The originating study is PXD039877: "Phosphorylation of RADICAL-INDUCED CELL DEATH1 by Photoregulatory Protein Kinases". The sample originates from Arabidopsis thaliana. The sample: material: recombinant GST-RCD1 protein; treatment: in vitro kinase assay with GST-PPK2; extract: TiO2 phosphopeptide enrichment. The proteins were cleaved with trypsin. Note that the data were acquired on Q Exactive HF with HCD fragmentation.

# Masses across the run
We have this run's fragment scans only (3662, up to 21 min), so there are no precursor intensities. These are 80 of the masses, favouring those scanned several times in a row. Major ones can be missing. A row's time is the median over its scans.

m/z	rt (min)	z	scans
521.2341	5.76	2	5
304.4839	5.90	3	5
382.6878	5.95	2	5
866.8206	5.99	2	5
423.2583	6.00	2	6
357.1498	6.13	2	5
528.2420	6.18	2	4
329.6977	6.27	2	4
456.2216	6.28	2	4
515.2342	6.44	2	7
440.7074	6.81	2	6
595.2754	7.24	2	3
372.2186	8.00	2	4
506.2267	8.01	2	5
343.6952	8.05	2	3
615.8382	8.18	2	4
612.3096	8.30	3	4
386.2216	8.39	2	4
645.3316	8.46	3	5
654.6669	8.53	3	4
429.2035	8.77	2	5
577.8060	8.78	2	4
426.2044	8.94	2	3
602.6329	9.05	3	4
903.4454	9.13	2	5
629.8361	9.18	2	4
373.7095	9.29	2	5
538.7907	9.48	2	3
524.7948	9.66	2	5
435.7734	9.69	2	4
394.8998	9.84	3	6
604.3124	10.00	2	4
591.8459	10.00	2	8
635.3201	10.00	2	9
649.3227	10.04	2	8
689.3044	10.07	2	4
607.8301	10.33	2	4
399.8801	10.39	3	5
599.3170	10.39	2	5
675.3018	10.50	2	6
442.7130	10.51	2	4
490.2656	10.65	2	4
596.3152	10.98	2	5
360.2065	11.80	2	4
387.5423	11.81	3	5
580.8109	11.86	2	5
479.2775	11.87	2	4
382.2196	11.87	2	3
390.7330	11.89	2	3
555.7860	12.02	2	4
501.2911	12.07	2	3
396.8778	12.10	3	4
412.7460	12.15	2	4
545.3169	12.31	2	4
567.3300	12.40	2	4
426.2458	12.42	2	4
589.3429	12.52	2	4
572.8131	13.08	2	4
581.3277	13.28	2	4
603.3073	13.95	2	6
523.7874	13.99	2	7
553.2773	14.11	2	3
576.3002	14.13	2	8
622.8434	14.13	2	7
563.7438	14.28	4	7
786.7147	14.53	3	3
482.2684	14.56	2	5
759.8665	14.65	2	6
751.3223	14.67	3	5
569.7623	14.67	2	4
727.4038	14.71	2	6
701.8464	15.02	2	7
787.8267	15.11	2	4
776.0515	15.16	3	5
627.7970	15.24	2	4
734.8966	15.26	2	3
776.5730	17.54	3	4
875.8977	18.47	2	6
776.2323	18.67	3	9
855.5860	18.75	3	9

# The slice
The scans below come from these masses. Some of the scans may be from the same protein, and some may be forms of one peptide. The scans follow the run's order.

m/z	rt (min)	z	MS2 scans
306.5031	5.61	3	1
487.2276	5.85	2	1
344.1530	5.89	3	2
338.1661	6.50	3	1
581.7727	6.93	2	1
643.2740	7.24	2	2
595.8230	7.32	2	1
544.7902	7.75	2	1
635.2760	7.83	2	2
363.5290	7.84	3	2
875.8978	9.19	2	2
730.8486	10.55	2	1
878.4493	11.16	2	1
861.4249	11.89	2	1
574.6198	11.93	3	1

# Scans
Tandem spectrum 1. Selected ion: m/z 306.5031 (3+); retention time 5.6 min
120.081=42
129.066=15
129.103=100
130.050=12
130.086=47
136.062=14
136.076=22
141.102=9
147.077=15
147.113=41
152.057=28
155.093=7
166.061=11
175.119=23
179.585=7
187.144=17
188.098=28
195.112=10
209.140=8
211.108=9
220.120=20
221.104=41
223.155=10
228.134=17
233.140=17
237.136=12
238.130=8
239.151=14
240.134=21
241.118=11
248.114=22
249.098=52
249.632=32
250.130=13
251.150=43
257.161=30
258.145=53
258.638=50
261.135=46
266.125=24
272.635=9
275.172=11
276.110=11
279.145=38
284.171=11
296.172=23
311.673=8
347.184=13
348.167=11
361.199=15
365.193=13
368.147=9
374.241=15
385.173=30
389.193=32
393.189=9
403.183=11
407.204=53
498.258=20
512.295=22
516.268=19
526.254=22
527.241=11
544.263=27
Identified fragments: [(147.113, "y1 +K"), (275.172, "y2 +Q"), (374.241, "y3 +V"), (279.145, "b2 +(fo)-LH"), (407.204, "b3 +Q"), (544.263, "b4 +H"), (272.635, "b4^2"), (129.103, "y1-18"), (130.086, "y1-17"), (257.161, "y2-18"), (258.145, "y2-17"), (261.135, "b2-18"), (389.193, "b3-18"), (526.254, "b4-18"), (527.241, "b4-17"), (251.150, "a2"), (516.268, "a4"), (365.193, "internal QHV"), (403.183, "internal HQH")]
ID: (fo)-LHQHVQK (0.80)

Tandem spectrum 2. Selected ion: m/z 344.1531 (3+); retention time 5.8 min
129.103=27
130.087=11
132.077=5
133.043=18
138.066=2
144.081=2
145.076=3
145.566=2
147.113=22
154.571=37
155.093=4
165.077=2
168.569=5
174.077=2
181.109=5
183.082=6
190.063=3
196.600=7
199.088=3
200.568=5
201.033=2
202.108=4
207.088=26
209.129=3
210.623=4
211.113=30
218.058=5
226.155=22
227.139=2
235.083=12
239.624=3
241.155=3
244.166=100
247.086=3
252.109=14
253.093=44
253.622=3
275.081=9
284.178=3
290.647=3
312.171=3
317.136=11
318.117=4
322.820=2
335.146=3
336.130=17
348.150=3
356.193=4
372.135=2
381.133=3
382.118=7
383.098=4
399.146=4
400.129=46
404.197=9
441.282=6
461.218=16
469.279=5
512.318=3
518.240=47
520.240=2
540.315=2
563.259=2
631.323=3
Identified fragments: [(147.113, "y1 +K"), (244.166, "y2 +P"), (404.197, "y3 +C(cam)"), (461.218, "y4 +G"), (518.240, "y5 +G"), (631.323, "y6 +L"), (211.113, "y6^3"), (253.093, "b2 +HN(deam)"), (400.129, "b3 +M(ox)"), (200.568, "b3^2"), (129.103, "y1-18"), (130.087, "y1-17"), (226.155, "y2-18"), (227.139, "y2-17"), (235.083, "b2-18"), (336.130, "b3-64"), (382.118, "b3-18"), (383.098, "b3-17"), (563.259, "b6-64"), (372.135, "a3"), (322.820, "precursor-64^3"), (190.063, "internal GC(cam)-28"), (218.058, "internal GC(cam)"), (275.081, "internal GGC(cam)"), (133.043, "imm. C(cam)")]
ID: HN(deam)M(ox)LGGC(cam)PK (0.98)

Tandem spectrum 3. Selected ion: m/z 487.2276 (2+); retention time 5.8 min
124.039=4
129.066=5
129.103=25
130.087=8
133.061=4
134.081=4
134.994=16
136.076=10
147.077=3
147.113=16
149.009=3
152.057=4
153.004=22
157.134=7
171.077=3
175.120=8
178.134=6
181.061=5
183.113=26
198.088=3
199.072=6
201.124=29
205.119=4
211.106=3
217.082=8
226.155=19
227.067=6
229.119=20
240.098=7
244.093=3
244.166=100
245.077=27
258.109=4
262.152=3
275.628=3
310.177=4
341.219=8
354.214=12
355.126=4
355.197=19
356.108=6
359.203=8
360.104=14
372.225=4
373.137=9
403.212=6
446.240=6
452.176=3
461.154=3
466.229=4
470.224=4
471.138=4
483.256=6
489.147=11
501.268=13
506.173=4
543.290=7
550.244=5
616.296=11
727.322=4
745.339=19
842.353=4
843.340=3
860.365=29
Identified fragments: [(147.113, "y1 +K"), (244.166, "y2 +P"), (372.225, "y3 +Q"), (501.268, "y4 +E"), (616.296, "y5 +D"), (745.339, "y6 +E"), (860.365, "y7 +D"), (229.119, "b2 +LD"), (129.103, "y1-18"), (130.087, "y1-17"), (226.155, "y2-18"), (354.214, "y3-18"), (355.197, "y3-17"), (483.256, "y4-18"), (727.322, "y6-18"), (842.353, "y7-18"), (843.340, "y7-17"), (211.106, "b2-18"), (201.124, "a2"), (217.082, "internal DE-28"), (227.067, "internal DE-18"), (240.098, "internal EQ-18"), (245.077, "internal DE"), (258.109, "internal EQ"), (355.126, "internal DEQ-18"), (360.104, "internal DED"), (373.137, "internal DEQ"), (489.147, "internal DEDE")]
ID: LDEDEQPK (0.99)

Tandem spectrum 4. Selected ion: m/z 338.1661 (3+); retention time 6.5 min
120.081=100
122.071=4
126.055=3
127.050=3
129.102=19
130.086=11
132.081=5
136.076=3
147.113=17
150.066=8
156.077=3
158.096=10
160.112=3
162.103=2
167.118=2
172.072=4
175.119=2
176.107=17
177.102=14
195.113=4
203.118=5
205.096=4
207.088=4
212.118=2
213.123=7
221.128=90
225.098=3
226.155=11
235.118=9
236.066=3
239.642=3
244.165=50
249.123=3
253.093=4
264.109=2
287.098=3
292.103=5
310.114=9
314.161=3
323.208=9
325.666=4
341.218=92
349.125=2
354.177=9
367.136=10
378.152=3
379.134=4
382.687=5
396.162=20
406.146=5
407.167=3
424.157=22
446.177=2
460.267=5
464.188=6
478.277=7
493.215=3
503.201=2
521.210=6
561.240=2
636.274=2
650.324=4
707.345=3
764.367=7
Identified fragments: [(147.113, "y1 +K"), (244.165, "y2 +P"), (341.218, "y3 +P"), (478.277, "y4 +H"), (239.642, "y4^2"), (650.324, "y6 +GD"), (325.666, "y6^2"), (707.345, "y7 +G"), (354.177, "y7^2"), (764.367, "y8 +G"), (382.687, "y8^2"), (249.123, "b2 +TF"), (129.102, "y1-18"), (130.086, "y1-17"), (226.155, "y2-18"), (323.208, "y3-18"), (460.267, "y4-18"), (221.128, "a2"), (167.118, "internal PP-28"), (172.072, "internal GGG"), (177.102, "internal FG-28"), (195.113, "internal PP"), (205.096, "internal FG"), (225.098, "internal DH-28"), (235.118, "internal HP"), (253.093, "internal DH"), (287.098, "internal GGGD"), (310.114, "internal GDH"), (367.136, "internal GGDH"), (407.167, "internal GDHP"), (120.081, "imm. F")]
ID: TFGGGDHPPK (0.99)

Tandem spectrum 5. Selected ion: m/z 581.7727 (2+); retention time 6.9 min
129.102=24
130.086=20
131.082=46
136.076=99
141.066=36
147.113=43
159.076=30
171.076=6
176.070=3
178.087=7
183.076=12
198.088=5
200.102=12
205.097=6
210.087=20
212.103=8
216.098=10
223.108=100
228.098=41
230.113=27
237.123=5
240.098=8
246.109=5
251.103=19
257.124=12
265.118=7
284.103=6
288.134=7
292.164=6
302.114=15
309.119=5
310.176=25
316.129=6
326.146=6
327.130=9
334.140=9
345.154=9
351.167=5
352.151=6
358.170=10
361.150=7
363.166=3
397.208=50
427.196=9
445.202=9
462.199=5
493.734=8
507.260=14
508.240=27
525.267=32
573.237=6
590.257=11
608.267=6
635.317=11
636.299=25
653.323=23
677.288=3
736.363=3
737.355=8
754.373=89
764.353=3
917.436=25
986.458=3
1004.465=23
Identified fragments: [(147.113, "y1 +K"), (310.176, "y2 +Y"), (397.208, "y3 +S"), (525.267, "y4 +Q"), (653.323, "y5 +Q"), (754.373, "y6 +T"), (917.436, "y7 +Y"), (1004.465, "y8 +S"), (159.076, "b2 +GT"), (246.109, "b3 +S"), (129.102, "y1-18"), (130.086, "y1-17"), (292.164, "y2-18"), (507.260, "y4-18"), (508.240, "y4-17"), (635.317, "y5-18"), (636.299, "y5-17"), (736.363, "y6-18"), (986.458, "y8-18"), (493.734, "y8-18^2"), (141.066, "b2-18"), (228.098, "b3-18"), (131.082, "a2"), (198.088, "internal QS-18"), (212.103, "internal TQ-18"), (216.098, "internal QS"), (223.108, "internal SY-28"), (230.113, "internal TQ"), (237.123, "internal YT-28"), (251.103, "internal SY"), (257.124, "internal QQ"), (265.118, "internal YT"), (334.140, "internal TSY-18"), (352.151, "internal TSY"), (358.170, "internal TQQ"), (445.202, "internal TQQS"), (136.076, "imm. Y")]
ID: GTSYTQQSYK (0.99)

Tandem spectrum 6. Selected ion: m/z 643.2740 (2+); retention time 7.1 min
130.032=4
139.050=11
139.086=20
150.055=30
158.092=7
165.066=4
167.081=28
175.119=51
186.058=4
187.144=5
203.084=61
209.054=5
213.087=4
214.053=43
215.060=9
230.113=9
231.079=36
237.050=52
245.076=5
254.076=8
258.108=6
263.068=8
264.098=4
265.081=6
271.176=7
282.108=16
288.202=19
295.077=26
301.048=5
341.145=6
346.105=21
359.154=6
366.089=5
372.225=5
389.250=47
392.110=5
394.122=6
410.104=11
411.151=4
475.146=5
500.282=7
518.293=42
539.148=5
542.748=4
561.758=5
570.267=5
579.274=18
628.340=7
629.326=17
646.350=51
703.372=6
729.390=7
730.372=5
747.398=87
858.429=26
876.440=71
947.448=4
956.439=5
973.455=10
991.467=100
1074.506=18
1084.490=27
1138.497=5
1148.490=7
Identified fragments: [(175.119, "y1 +R"), (288.202, "y2 +L"), (389.250, "y3 +T"), (518.293, "y4 +E"), (646.350, "y5 +Q"), (747.398, "y6 +T"), (876.440, "y7 +E"), (991.467, "y8 +D"), (1138.497, "y9 +M(ox)"), (295.077, "b2 +M(ox)M(ox)"), (410.104, "b3 +D"), (539.148, "b4 +E"), (158.092, "y1-17"), (271.176, "y2-17"), (372.225, "y3-17"), (500.282, "y4-18"), (628.340, "y5-18"), (629.326, "y5-17"), (729.390, "y6-18"), (730.372, "y6-17"), (858.429, "y7-18"), (973.455, "y8-18"), (1074.506, "y9-64"), (231.079, "b2-64"), (346.105, "b3-64"), (475.146, "b4-64"), (230.113, "internal TQ"), (245.076, "internal DE"), (258.108, "internal QE"), (263.068, "internal M(ox)D"), (341.145, "internal ETQ-18"), (359.154, "internal ETQ"), (392.110, "internal M(ox)DE")]
ID: M(ox)M(ox)DETQETLR (0.99)

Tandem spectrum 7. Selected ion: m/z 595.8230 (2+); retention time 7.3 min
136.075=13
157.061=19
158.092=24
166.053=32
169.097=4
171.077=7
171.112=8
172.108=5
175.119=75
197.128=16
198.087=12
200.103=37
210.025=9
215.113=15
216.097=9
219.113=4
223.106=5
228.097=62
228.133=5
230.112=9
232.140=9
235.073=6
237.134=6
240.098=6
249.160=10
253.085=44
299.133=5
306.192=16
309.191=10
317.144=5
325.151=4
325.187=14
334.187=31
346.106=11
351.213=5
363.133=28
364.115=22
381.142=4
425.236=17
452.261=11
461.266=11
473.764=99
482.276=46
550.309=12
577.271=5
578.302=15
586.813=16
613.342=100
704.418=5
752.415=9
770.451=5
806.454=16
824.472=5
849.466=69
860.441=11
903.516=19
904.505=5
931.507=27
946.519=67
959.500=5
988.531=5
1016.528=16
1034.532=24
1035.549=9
Identified fragments: [(175.119, "y1 +R"), (232.140, "y2 +G"), (613.342, "y7"), (482.276, "y10^2 +PPR"), (157.061, "b2 +(fo)-GA"), (228.097, "b3 +A"), (325.151, "b4 +P"), (578.302, "b6 +PR"), (860.441, "b10"), (959.500, "b11 +V"), (1016.528, "b12 +G"), (158.092, "y1-17"), (215.113, "y2-17"), (752.415, "y8-17"), (849.466, "y9-17"), (425.236, "y9-17^2"), (946.519, "y10-17"), (473.764, "y10-17^2"), (200.103, "a3"), (550.309, "a6"), (931.507, "a11"), (988.531, "a12"), (586.813, "precursor-18^2"), (169.097, "internal AP"), (351.213, "internal PPR")]
ID: (fo)-GAAPPRPAGGVGR (0.80)

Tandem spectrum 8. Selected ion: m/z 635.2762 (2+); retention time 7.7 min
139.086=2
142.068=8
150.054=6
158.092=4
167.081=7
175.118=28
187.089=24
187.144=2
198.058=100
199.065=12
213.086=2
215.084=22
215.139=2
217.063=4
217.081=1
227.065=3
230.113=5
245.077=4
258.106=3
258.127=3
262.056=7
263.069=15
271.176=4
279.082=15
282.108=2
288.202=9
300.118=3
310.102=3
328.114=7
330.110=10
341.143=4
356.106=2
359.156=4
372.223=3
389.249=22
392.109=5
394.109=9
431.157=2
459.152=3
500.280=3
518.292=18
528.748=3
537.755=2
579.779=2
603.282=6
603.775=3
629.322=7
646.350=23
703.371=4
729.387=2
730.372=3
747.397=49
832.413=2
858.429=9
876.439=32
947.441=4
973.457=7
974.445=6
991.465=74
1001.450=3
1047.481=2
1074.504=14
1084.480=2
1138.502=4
Relative to scan 6, the neutral mass is about 16.00 Da lighter. The peaks in common include that scan's y2, y3, y4, y5, y6, y7, y8 and y9. Moved by the same mass: that scan's b2 to 279.082, b3 to 394.109.
Identified fragments: [(175.118, "y1 +R"), (288.202, "y2 +L"), (389.249, "y3 +T"), (518.292, "y4 +E"), (646.350, "y5 +Q"), (747.397, "y6 +T"), (876.439, "y7 +E"), (991.465, "y8 +D"), (1138.502, "y9 +M(ox)"), (279.082, "b2 +MM(ox)"), (394.109, "b3 +D"), (158.092, "y1-17"), (271.176, "y2-17"), (372.223, "y3-17"), (500.280, "y4-18"), (629.322, "y5-17"), (729.387, "y6-18"), (730.372, "y6-17"), (858.429, "y7-18"), (973.457, "y8-18"), (974.445, "y8-17"), (1074.504, "y9-64"), (215.084, "b2-64"), (330.110, "b3-64"), (459.152, "b4-64"), (187.144, "internal TL-28"), (215.139, "internal TL"), (217.081, "internal DE-28"), (227.065, "internal DE-18"), (230.113, "internal TQ"), (245.077, "internal DE"), (258.106, "internal QE"), (263.069, "internal M(ox)D"), (341.143, "internal ETQ-18"), (359.156, "internal ETQ"), (392.109, "internal M(ox)DE")]
ID: MM(ox)DETQETLR (0.98)

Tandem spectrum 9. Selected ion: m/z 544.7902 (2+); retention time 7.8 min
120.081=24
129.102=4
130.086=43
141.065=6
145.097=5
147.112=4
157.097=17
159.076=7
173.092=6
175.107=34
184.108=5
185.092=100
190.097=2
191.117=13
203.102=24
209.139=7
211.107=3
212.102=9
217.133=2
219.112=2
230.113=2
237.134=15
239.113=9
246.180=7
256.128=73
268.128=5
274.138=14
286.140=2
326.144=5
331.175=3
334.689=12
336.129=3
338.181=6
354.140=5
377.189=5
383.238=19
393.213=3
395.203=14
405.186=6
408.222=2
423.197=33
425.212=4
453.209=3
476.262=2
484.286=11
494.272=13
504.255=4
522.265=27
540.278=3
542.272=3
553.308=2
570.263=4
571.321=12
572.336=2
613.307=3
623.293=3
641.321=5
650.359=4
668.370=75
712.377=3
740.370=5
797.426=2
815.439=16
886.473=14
Identified fragments: [(147.112, "y1 +K"), (246.180, "y2 +V"), (383.238, "y3 +H"), (484.286, "y4 +T"), (571.321, "y5 +S"), (668.370, "y6 +P"), (334.689, "y6^2"), (815.439, "y7 +F"), (408.222, "y7^2"), (886.473, "y8 +A"), (203.102, "b2 +TT"), (274.138, "b3 +A"), (129.102, "y1-18"), (130.086, "y1-17"), (553.308, "y5-18"), (650.359, "y6-18"), (797.426, "y7-18"), (185.092, "b2-18"), (256.128, "b3-18"), (175.107, "a2"), (145.097, "internal TA-28"), (173.092, "internal TA"), (191.117, "internal AF-28"), (209.139, "internal HV-28"), (219.112, "internal AF"), (237.134, "internal HV"), (239.113, "internal TH"), (268.128, "internal PST-18"), (286.140, "internal PST"), (326.144, "internal STH"), (338.181, "internal THV"), (423.197, "internal PSTH"), (425.212, "internal STHV"), (522.265, "internal PSTHV"), (120.081, "imm. F")]
ID: TTAFPSTHVK (0.99)

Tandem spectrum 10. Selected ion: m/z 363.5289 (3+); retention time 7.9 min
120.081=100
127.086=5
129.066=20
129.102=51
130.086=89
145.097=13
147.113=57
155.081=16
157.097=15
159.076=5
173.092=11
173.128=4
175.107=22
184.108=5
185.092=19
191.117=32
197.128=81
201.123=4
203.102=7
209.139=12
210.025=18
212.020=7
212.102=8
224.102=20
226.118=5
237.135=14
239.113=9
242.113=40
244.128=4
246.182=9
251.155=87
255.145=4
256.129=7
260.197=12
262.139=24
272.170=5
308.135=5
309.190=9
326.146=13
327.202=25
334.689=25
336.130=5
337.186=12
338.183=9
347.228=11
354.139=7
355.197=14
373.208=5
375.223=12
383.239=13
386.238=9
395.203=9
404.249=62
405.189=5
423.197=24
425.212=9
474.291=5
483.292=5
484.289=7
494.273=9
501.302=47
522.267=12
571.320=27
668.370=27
Same neutral mass as scan 9, at another charge and at about the same time. Shared peaks include scan 9's b2, y1, y2, y3, y4, y5, y6 and y6^2.
Identified fragments: [(147.113, "y1 +K"), (246.182, "y2 +V"), (383.239, "y3 +H"), (484.289, "y4 +T"), (571.320, "y5 +S"), (668.370, "y6 +P"), (334.689, "y6^2"), (494.273, "y9^2 +TAF"), (203.102, "b2 +TT"), (129.102, "y1-18"), (130.086, "y1-17"), (185.092, "b2-18"), (256.129, "b3-18"), (175.107, "a2"), (308.135, "internal STH-18"), (326.146, "internal STH"), (338.183, "internal THV"), (423.197, "internal PSTH"), (425.212, "internal STHV"), (522.267, "internal PSTHV"), (120.081, "imm. F")]
ID: TTAFPSTHVK (0.99)

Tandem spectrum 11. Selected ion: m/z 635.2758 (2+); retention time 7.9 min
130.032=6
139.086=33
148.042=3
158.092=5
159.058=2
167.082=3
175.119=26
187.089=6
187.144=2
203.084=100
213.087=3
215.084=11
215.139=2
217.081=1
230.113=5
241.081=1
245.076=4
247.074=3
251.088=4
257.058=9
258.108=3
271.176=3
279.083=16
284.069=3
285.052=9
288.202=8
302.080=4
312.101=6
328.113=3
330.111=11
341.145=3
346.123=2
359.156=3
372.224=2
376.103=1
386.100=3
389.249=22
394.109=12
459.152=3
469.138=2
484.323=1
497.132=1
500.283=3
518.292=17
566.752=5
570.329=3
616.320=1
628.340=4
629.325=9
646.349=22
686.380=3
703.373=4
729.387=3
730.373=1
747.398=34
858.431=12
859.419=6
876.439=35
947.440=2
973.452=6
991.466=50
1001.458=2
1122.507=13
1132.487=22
Same precursor as scan 8 and at about the same time. A modification may sit on another residue here, which would move the fragments between the two sites. Shared peaks include scan 8's y1, y2, y3, y4, y5, y6, y7 and y8.
Identified fragments: [(175.119, "y1 +R"), (288.202, "y2 +L"), (389.249, "y3 +T"), (518.292, "y4 +E"), (646.349, "y5 +Q"), (747.398, "y6 +T"), (876.439, "y7 +E"), (991.466, "y8 +D"), (1122.507, "y9 +M"), (279.083, "b2 +M(ox)M"), (394.109, "b3 +D"), (158.092, "y1-17"), (271.176, "y2-17"), (372.224, "y3-17"), (500.283, "y4-18"), (628.340, "y5-18"), (629.325, "y5-17"), (729.387, "y6-18"), (730.373, "y6-17"), (858.431, "y7-18"), (859.419, "y7-17"), (973.452, "y8-18"), (215.084, "b2-64"), (330.111, "b3-64"), (376.103, "b3-18"), (459.152, "b4-64"), (251.088, "a2"), (187.144, "internal TL-28"), (215.139, "internal TL"), (217.081, "internal DE-28"), (230.113, "internal TQ"), (245.076, "internal DE"), (247.074, "internal MD"), (258.108, "internal QE"), (328.113, "internal DET-18"), (341.145, "internal ETQ-18"), (346.123, "internal DET"), (359.156, "internal ETQ")]
ID: M(ox)MDETQETLR (0.95) or MM(ox)DETQETLR (0.05)
The site of the modification is ambiguous.

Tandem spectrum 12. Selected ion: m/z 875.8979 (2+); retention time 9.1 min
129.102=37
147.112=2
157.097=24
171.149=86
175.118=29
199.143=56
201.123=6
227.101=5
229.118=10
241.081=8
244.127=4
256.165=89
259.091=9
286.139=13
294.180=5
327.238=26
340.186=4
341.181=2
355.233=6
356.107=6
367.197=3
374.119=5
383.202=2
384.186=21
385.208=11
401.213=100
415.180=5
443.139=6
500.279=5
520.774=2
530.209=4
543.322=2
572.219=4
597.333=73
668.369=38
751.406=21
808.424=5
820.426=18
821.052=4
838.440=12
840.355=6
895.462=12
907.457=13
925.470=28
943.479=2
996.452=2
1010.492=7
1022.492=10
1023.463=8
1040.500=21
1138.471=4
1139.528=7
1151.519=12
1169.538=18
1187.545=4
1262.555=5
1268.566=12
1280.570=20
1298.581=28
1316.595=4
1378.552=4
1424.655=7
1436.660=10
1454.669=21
Identified fragments: [(175.118, "y1 +R"), (401.213, "y3 +PE"), (500.279, "y4 +V"), (597.333, "y5 +P"), (668.369, "y6 +A"), (1138.471, "y10"), (199.143, "b2 +VV"), (256.165, "b3 +G"), (355.233, "b4 +V"), (383.202, "y3-18"), (384.186, "y3-17"), (751.406, "y7-98"), (838.440, "y8-98"), (925.470, "y9-98"), (1040.500, "y10-98"), (1169.538, "y11-98"), (1298.581, "y12-98"), (1378.552, "y12-18"), (1454.669, "y14-98"), (171.149, "a2"), (327.238, "a4"), (129.102, "internal VG-28"), (157.097, "internal VG"), (201.123, "internal VE-28"), (227.101, "internal PE"), (229.118, "internal VE"), (241.081, "internal EE-18"), (259.091, "internal EE"), (286.139, "internal GVE"), (294.180, "internal PVP"), (356.107, "internal EED-18"), (374.119, "internal EED"), (385.208, "internal VGVE"), (415.180, "internal GVEE")]
ID: VVGVEEDSST(ph)APVPER (0.85) or VVGVEEDSS(ph)TAPVPER (0.10)
The site of the modification is ambiguous.

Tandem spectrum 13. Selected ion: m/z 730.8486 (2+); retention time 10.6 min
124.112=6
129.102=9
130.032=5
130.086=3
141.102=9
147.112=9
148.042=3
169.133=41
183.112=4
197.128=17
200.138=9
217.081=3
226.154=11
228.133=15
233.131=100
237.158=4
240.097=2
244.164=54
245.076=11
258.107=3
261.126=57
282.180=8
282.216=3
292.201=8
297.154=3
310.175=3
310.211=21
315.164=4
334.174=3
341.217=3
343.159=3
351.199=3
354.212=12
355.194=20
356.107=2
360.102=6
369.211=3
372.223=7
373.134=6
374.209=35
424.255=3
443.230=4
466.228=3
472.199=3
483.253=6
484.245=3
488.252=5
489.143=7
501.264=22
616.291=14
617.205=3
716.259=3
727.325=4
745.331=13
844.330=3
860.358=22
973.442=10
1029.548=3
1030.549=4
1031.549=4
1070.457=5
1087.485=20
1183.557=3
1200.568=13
Compared with scan 3, the neutral mass is about 487.24 Da heavier. Recurring here: scan 3's y1, y2, y3, y4, y5, y6 and y7.
Identified fragments: [(147.112, "y1 +K"), (244.164, "y2 +P"), (372.223, "y3 +Q"), (501.264, "y4 +E"), (616.291, "y5 +D"), (745.331, "y6 +E"), (860.358, "y7 +D"), (973.442, "y8 +L"), (1087.485, "y9 +N"), (1200.568, "y10 +L"), (261.126, "b2 +M(ox)L"), (374.209, "b3 +L"), (488.252, "b4 +N"), (129.102, "y1-18"), (130.086, "y1-17"), (226.154, "y2-18"), (354.212, "y3-18"), (355.194, "y3-17"), (483.253, "y4-18"), (727.325, "y6-18"), (1070.457, "y9-17"), (197.128, "b2-64"), (310.211, "b3-64"), (424.255, "b4-64"), (233.131, "a2"), (200.138, "internal LN-28"), (217.081, "internal DE-28"), (228.133, "internal LN"), (240.097, "internal EQ-18"), (245.076, "internal DE"), (258.107, "internal EQ"), (341.217, "internal LLN"), (343.159, "internal NLD"), (360.102, "internal DED"), (373.134, "internal DEQ"), (472.199, "internal NLDE"), (489.143, "internal DEDE")]
ID: M(ox)LLNLDEDEQPK (0.99)

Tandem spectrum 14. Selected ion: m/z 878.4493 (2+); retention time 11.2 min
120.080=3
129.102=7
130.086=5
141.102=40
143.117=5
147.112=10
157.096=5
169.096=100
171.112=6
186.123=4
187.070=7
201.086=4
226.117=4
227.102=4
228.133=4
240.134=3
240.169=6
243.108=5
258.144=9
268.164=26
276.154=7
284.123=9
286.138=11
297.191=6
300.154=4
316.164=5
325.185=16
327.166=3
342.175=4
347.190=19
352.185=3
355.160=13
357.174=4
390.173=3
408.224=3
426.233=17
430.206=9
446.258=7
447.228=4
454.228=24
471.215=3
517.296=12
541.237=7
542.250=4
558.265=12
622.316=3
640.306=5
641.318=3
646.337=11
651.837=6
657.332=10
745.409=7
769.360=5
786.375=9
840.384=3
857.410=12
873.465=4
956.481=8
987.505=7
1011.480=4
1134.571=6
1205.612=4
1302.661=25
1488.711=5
Identified fragments: [(147.112, "y1 +K"), (276.154, "y2 +E"), (347.190, "y3 +A"), (446.258, "y4 +V"), (517.296, "y5 +A"), (646.337, "y6 +E"), (745.409, "y7 +V"), (873.465, "y8 +Q"), (987.505, "y9 +N"), (1134.571, "y10 +F"), (1205.612, "y11 +A"), (1302.661, "y12 +P"), (651.837, "y12^2"), (169.096, "b2 +PA"), (268.164, "b3 +V"), (325.185, "b4 +G"), (454.228, "b5 +E"), (622.316, "b7 +PA"), (1011.480, "b10 +FNQ"), (129.102, "y1-18"), (130.086, "y1-17"), (258.144, "y2-18"), (141.102, "a2"), (240.169, "a3"), (297.191, "a4"), (426.233, "a5"), (143.117, "internal AV-28"), (157.096, "internal VG"), (171.112, "internal AV"), (187.070, "internal GE"), (201.086, "internal EA"), (227.102, "internal EP"), (228.133, "internal QV"), (243.108, "internal NQ"), (284.123, "internal GEP"), (286.138, "internal VGE"), (300.154, "internal VEA"), (316.164, "internal PAF"), (342.175, "internal NQV"), (355.160, "internal GEPA"), (357.174, "internal QVE"), (390.173, "internal FNQ"), (430.206, "internal PAFN"), (471.215, "internal NQVE"), (558.265, "internal PAFNQ"), (657.332, "internal PAFNQV"), (120.080, "imm. F")]
ID: PAVGEPAFNQVEAVAEK (0.99)

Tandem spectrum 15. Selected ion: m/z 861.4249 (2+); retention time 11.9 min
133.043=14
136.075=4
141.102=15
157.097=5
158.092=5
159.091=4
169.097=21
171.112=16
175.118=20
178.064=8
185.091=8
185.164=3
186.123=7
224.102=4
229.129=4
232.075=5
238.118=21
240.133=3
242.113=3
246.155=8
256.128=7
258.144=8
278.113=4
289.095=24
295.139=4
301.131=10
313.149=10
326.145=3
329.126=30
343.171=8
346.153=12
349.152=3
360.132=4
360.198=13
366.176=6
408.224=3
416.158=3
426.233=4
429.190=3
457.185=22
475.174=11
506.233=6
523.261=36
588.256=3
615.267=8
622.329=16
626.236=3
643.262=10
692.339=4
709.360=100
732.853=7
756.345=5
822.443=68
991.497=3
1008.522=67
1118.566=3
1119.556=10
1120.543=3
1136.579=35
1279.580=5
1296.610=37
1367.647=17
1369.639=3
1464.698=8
Identified fragments: [(175.118, "y1 +R"), (246.155, "y2 +A"), (360.198, "y3 +N"), (523.261, "y4 +Y"), (622.329, "y5 +V"), (709.360, "y6 +S"), (822.443, "y7 +I"), (1008.522, "y8 +W"), (1136.579, "y9 +Q"), (1296.610, "y10 +C(cam)"), (1367.647, "y11 +A"), (1464.698, "y12 +P"), (732.853, "y12^2"), (171.112, "b2 +IG"), (258.144, "b3 +S"), (426.233, "b5 +PA"), (158.092, "y1-17"), (229.129, "y2-17"), (343.171, "y3-17"), (506.233, "y4-17"), (692.339, "y6-17"), (991.497, "y8-17"), (1118.566, "y9-18"), (1119.556, "y9-17"), (1279.580, "y10-17"), (240.133, "b3-18"), (408.224, "b5-18"), (141.102, "internal PA-28"), (157.097, "internal SP-28"), (169.097, "internal PA"), (185.091, "internal SP"), (224.102, "internal GSP-18"), (232.075, "internal AC(cam)"), (238.118, "internal SPA-18"), (242.113, "internal GSP"), (256.128, "internal SPA"), (278.113, "internal YN"), (289.095, "internal C(cam)Q"), (313.149, "internal GSPA"), (329.126, "internal PAC(cam)"), (349.152, "internal YNA"), (360.132, "internal AC(cam)Q"), (416.158, "internal SPAC(cam)"), (457.185, "internal PAC(cam)Q"), (475.174, "internal C(cam)QW"), (588.256, "internal C(cam)QWI"), (643.262, "internal PAC(cam)QW"), (756.345, "internal PAC(cam)QWI"), (133.043, "imm. C(cam)"), (136.075, "imm. Y"), (159.091, "imm. W")]
ID: IGSPAC(cam)QWISVYNAR (0.99)

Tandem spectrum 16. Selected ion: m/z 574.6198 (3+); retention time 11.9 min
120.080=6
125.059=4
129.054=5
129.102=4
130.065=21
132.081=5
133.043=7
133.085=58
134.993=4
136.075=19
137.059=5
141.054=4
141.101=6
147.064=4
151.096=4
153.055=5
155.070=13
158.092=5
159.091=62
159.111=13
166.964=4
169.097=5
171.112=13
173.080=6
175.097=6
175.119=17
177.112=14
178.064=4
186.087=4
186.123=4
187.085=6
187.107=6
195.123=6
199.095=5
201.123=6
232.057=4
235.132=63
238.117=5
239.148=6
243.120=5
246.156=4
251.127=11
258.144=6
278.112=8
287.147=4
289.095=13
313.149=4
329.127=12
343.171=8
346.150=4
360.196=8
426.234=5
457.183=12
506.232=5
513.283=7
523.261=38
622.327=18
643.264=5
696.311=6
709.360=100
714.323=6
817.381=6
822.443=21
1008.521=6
The same neutral mass as scan 15, in a different charge state and at about the same time. The peaks in common include scan 15's y1, y2, y3, y4, y5, y6, y7 and y8.
Identified fragments: [(175.119, "y1 +R"), (246.156, "y2 +A"), (360.196, "y3 +N"), (523.261, "y4 +Y"), (622.327, "y5 +V"), (709.360, "y6 +S"), (822.443, "y7 +I"), (1008.521, "y8 +W"), (171.112, "b2 +IG"), (258.144, "b3 +S"), (426.234, "b5 +PA"), (714.323, "b7 +C(cam)Q"), (158.092, "y1-17"), (343.171, "y3-17"), (506.232, "y4-17"), (696.311, "b7-18"), (141.101, "internal PA-28"), (159.111, "internal SV-28"), (169.097, "internal PA"), (186.087, "internal NA"), (187.107, "internal SV"), (201.123, "internal IS"), (278.112, "internal YN"), (289.095, "internal C(cam)Q"), (313.149, "internal GSPA"), (329.127, "internal PAC(cam)"), (457.183, "internal PAC(cam)Q"), (643.264, "internal PAC(cam)QW"), (133.043, "imm. C(cam)"), (136.075, "imm. Y"), (159.091, "imm. W")]
ID: IGSPAC(cam)QWISVYNAR (0.99)

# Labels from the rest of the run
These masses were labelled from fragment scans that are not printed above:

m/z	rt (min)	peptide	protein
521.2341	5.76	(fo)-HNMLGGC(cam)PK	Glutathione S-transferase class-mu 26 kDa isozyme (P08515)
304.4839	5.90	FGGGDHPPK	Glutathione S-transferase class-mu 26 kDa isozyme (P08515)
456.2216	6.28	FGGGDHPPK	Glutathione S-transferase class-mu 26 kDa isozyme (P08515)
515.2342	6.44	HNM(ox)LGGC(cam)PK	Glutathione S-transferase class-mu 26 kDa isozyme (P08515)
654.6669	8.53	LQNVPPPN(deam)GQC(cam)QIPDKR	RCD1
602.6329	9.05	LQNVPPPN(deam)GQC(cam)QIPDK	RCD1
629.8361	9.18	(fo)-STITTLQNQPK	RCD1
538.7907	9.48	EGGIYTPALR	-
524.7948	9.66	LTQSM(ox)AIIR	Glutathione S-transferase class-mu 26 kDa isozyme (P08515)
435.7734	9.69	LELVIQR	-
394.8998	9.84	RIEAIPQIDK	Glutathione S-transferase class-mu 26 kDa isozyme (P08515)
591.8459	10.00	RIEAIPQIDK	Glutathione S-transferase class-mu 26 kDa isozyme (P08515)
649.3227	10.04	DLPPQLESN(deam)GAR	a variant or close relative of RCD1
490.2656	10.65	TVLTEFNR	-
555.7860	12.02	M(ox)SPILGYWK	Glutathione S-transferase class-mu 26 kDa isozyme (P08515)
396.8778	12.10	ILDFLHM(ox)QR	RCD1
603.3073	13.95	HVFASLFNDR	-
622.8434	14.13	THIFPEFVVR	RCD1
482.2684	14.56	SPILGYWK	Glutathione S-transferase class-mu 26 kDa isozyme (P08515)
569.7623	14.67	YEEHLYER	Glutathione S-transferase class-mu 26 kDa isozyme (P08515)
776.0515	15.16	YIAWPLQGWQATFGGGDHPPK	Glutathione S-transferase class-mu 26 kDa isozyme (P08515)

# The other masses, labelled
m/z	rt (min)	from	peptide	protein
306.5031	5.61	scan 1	(fo)-LHQHVQK (uncertain)	a variant or close relative of non-specific serine/threonine protein kinase (A0A384KXE3), if the peptide is right
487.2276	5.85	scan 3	LDEDEQPK	a variant or close relative of non-specific serine/threonine protein kinase (A0A384KXE3)
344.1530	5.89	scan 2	HN(deam)M(ox)LGGC(cam)PK	Glutathione S-transferase class-mu 26 kDa isozyme (P08515)
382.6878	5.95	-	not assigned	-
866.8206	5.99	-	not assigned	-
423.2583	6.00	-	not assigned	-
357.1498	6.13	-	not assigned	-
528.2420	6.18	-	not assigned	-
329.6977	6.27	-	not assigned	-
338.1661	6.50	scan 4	TFGGGDHPPK	Glutathione S-transferase class-mu 26 kDa isozyme (P08515)
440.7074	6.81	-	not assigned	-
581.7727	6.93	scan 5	GTSYTQQSYK	a variant or close relative of non-specific serine/threonine protein kinase (A0A384KXE3)
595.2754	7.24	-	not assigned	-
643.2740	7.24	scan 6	M(ox)M(ox)DETQETLR	a variant or close relative of non-specific serine/threonine protein kinase (A0A384KXE3)
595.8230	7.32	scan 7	(fo)-GAAPPRPAGGVGR (uncertain)	PPK2, if the peptide is right
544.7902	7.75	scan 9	TTAFPSTHVK	a variant or close relative of non-specific serine/threonine protein kinase (A0A384KXE3)
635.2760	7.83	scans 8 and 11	MM(ox)DETQETLR	a variant or close relative of non-specific serine/threonine protein kinase (A0A384KXE3)
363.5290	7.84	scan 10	TTAFPSTHVK	a variant or close relative of non-specific serine/threonine protein kinase (A0A384KXE3)
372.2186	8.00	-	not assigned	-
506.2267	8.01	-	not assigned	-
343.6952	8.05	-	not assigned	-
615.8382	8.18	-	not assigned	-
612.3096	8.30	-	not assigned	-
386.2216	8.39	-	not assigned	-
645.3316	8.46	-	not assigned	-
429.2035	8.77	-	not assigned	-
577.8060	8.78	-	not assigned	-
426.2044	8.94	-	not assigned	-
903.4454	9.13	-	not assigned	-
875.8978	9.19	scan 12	VVGVEEDSST(ph)APVPER (site uncertain)	a variant or close relative of non-specific serine/threonine protein kinase (A0A384KXE3)
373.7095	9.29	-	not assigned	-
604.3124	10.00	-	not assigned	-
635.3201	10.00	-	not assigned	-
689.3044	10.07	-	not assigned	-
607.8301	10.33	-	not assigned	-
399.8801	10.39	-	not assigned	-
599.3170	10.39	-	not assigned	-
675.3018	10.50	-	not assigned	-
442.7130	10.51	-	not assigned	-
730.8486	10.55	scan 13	M(ox)LLNLDEDEQPK	a variant or close relative of non-specific serine/threonine protein kinase (A0A384KXE3)
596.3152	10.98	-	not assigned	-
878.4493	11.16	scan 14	PAVGEPAFNQVEAVAEK	PPK2
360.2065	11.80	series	probably a PEG-type polymer or detergent, one of a series 44.026 Da apart in neutral mass	-
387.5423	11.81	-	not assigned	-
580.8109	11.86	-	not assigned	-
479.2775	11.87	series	probably a PEG-type polymer or detergent, one of a series 44.026 Da apart in neutral mass	-
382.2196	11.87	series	probably a PEG-type polymer or detergent, one of a series 44.026 Da apart in neutral mass	-
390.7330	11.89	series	probably a PEG-type polymer or detergent, one of a series 44.026 Da apart in neutral mass	-
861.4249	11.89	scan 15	IGSPAC(cam)QWISVYNAR	a variant or close relative of non-specific serine/threonine protein kinase (A0A384KXE3)
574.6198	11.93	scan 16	IGSPAC(cam)QWISVYNAR	a variant or close relative of non-specific serine/threonine protein kinase (A0A384KXE3)
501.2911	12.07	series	probably a PEG-type polymer or detergent, one of a series 44.026 Da apart in neutral mass	-
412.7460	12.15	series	probably a PEG-type polymer or detergent, one of a series 44.026 Da apart in neutral mass	-
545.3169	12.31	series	probably a PEG-type polymer or detergent, one of a series 44.026 Da apart in neutral mass	-
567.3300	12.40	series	probably a PEG-type polymer or detergent, one of a series 44.026 Da apart in neutral mass	-
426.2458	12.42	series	probably a PEG-type polymer or detergent, one of a series 44.026 Da apart in neutral mass	-
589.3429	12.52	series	probably a PEG-type polymer or detergent, one of a series 44.026 Da apart in neutral mass	-
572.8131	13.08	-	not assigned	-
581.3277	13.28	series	probably a PEG-type polymer or detergent, one of a series 44.026 Da apart in neutral mass	-
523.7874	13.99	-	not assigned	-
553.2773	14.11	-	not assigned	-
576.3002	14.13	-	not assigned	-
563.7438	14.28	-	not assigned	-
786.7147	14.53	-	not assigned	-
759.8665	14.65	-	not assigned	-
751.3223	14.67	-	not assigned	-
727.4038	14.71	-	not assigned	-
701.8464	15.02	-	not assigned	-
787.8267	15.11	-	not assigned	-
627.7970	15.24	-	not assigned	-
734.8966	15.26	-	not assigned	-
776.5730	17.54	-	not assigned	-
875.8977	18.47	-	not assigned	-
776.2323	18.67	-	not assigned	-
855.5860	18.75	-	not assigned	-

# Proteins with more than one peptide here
- Scans 2 and 4: 2 peptides of Glutathione S-transferase class-mu 26 kDa isozyme (P08515, Schistosoma japonicum). These scans cover residues 79-87 and 209-218 of its 218 residues.
- Scans 3, 5, 6, 8, 9, 10, 11, 12, 13, 15 and 16: 7 peptides of non-specific serine/threonine protein kinase (AXX17_At3g03350, A0A384KXE3) or of its close relatives. Scan 1 may belong here too.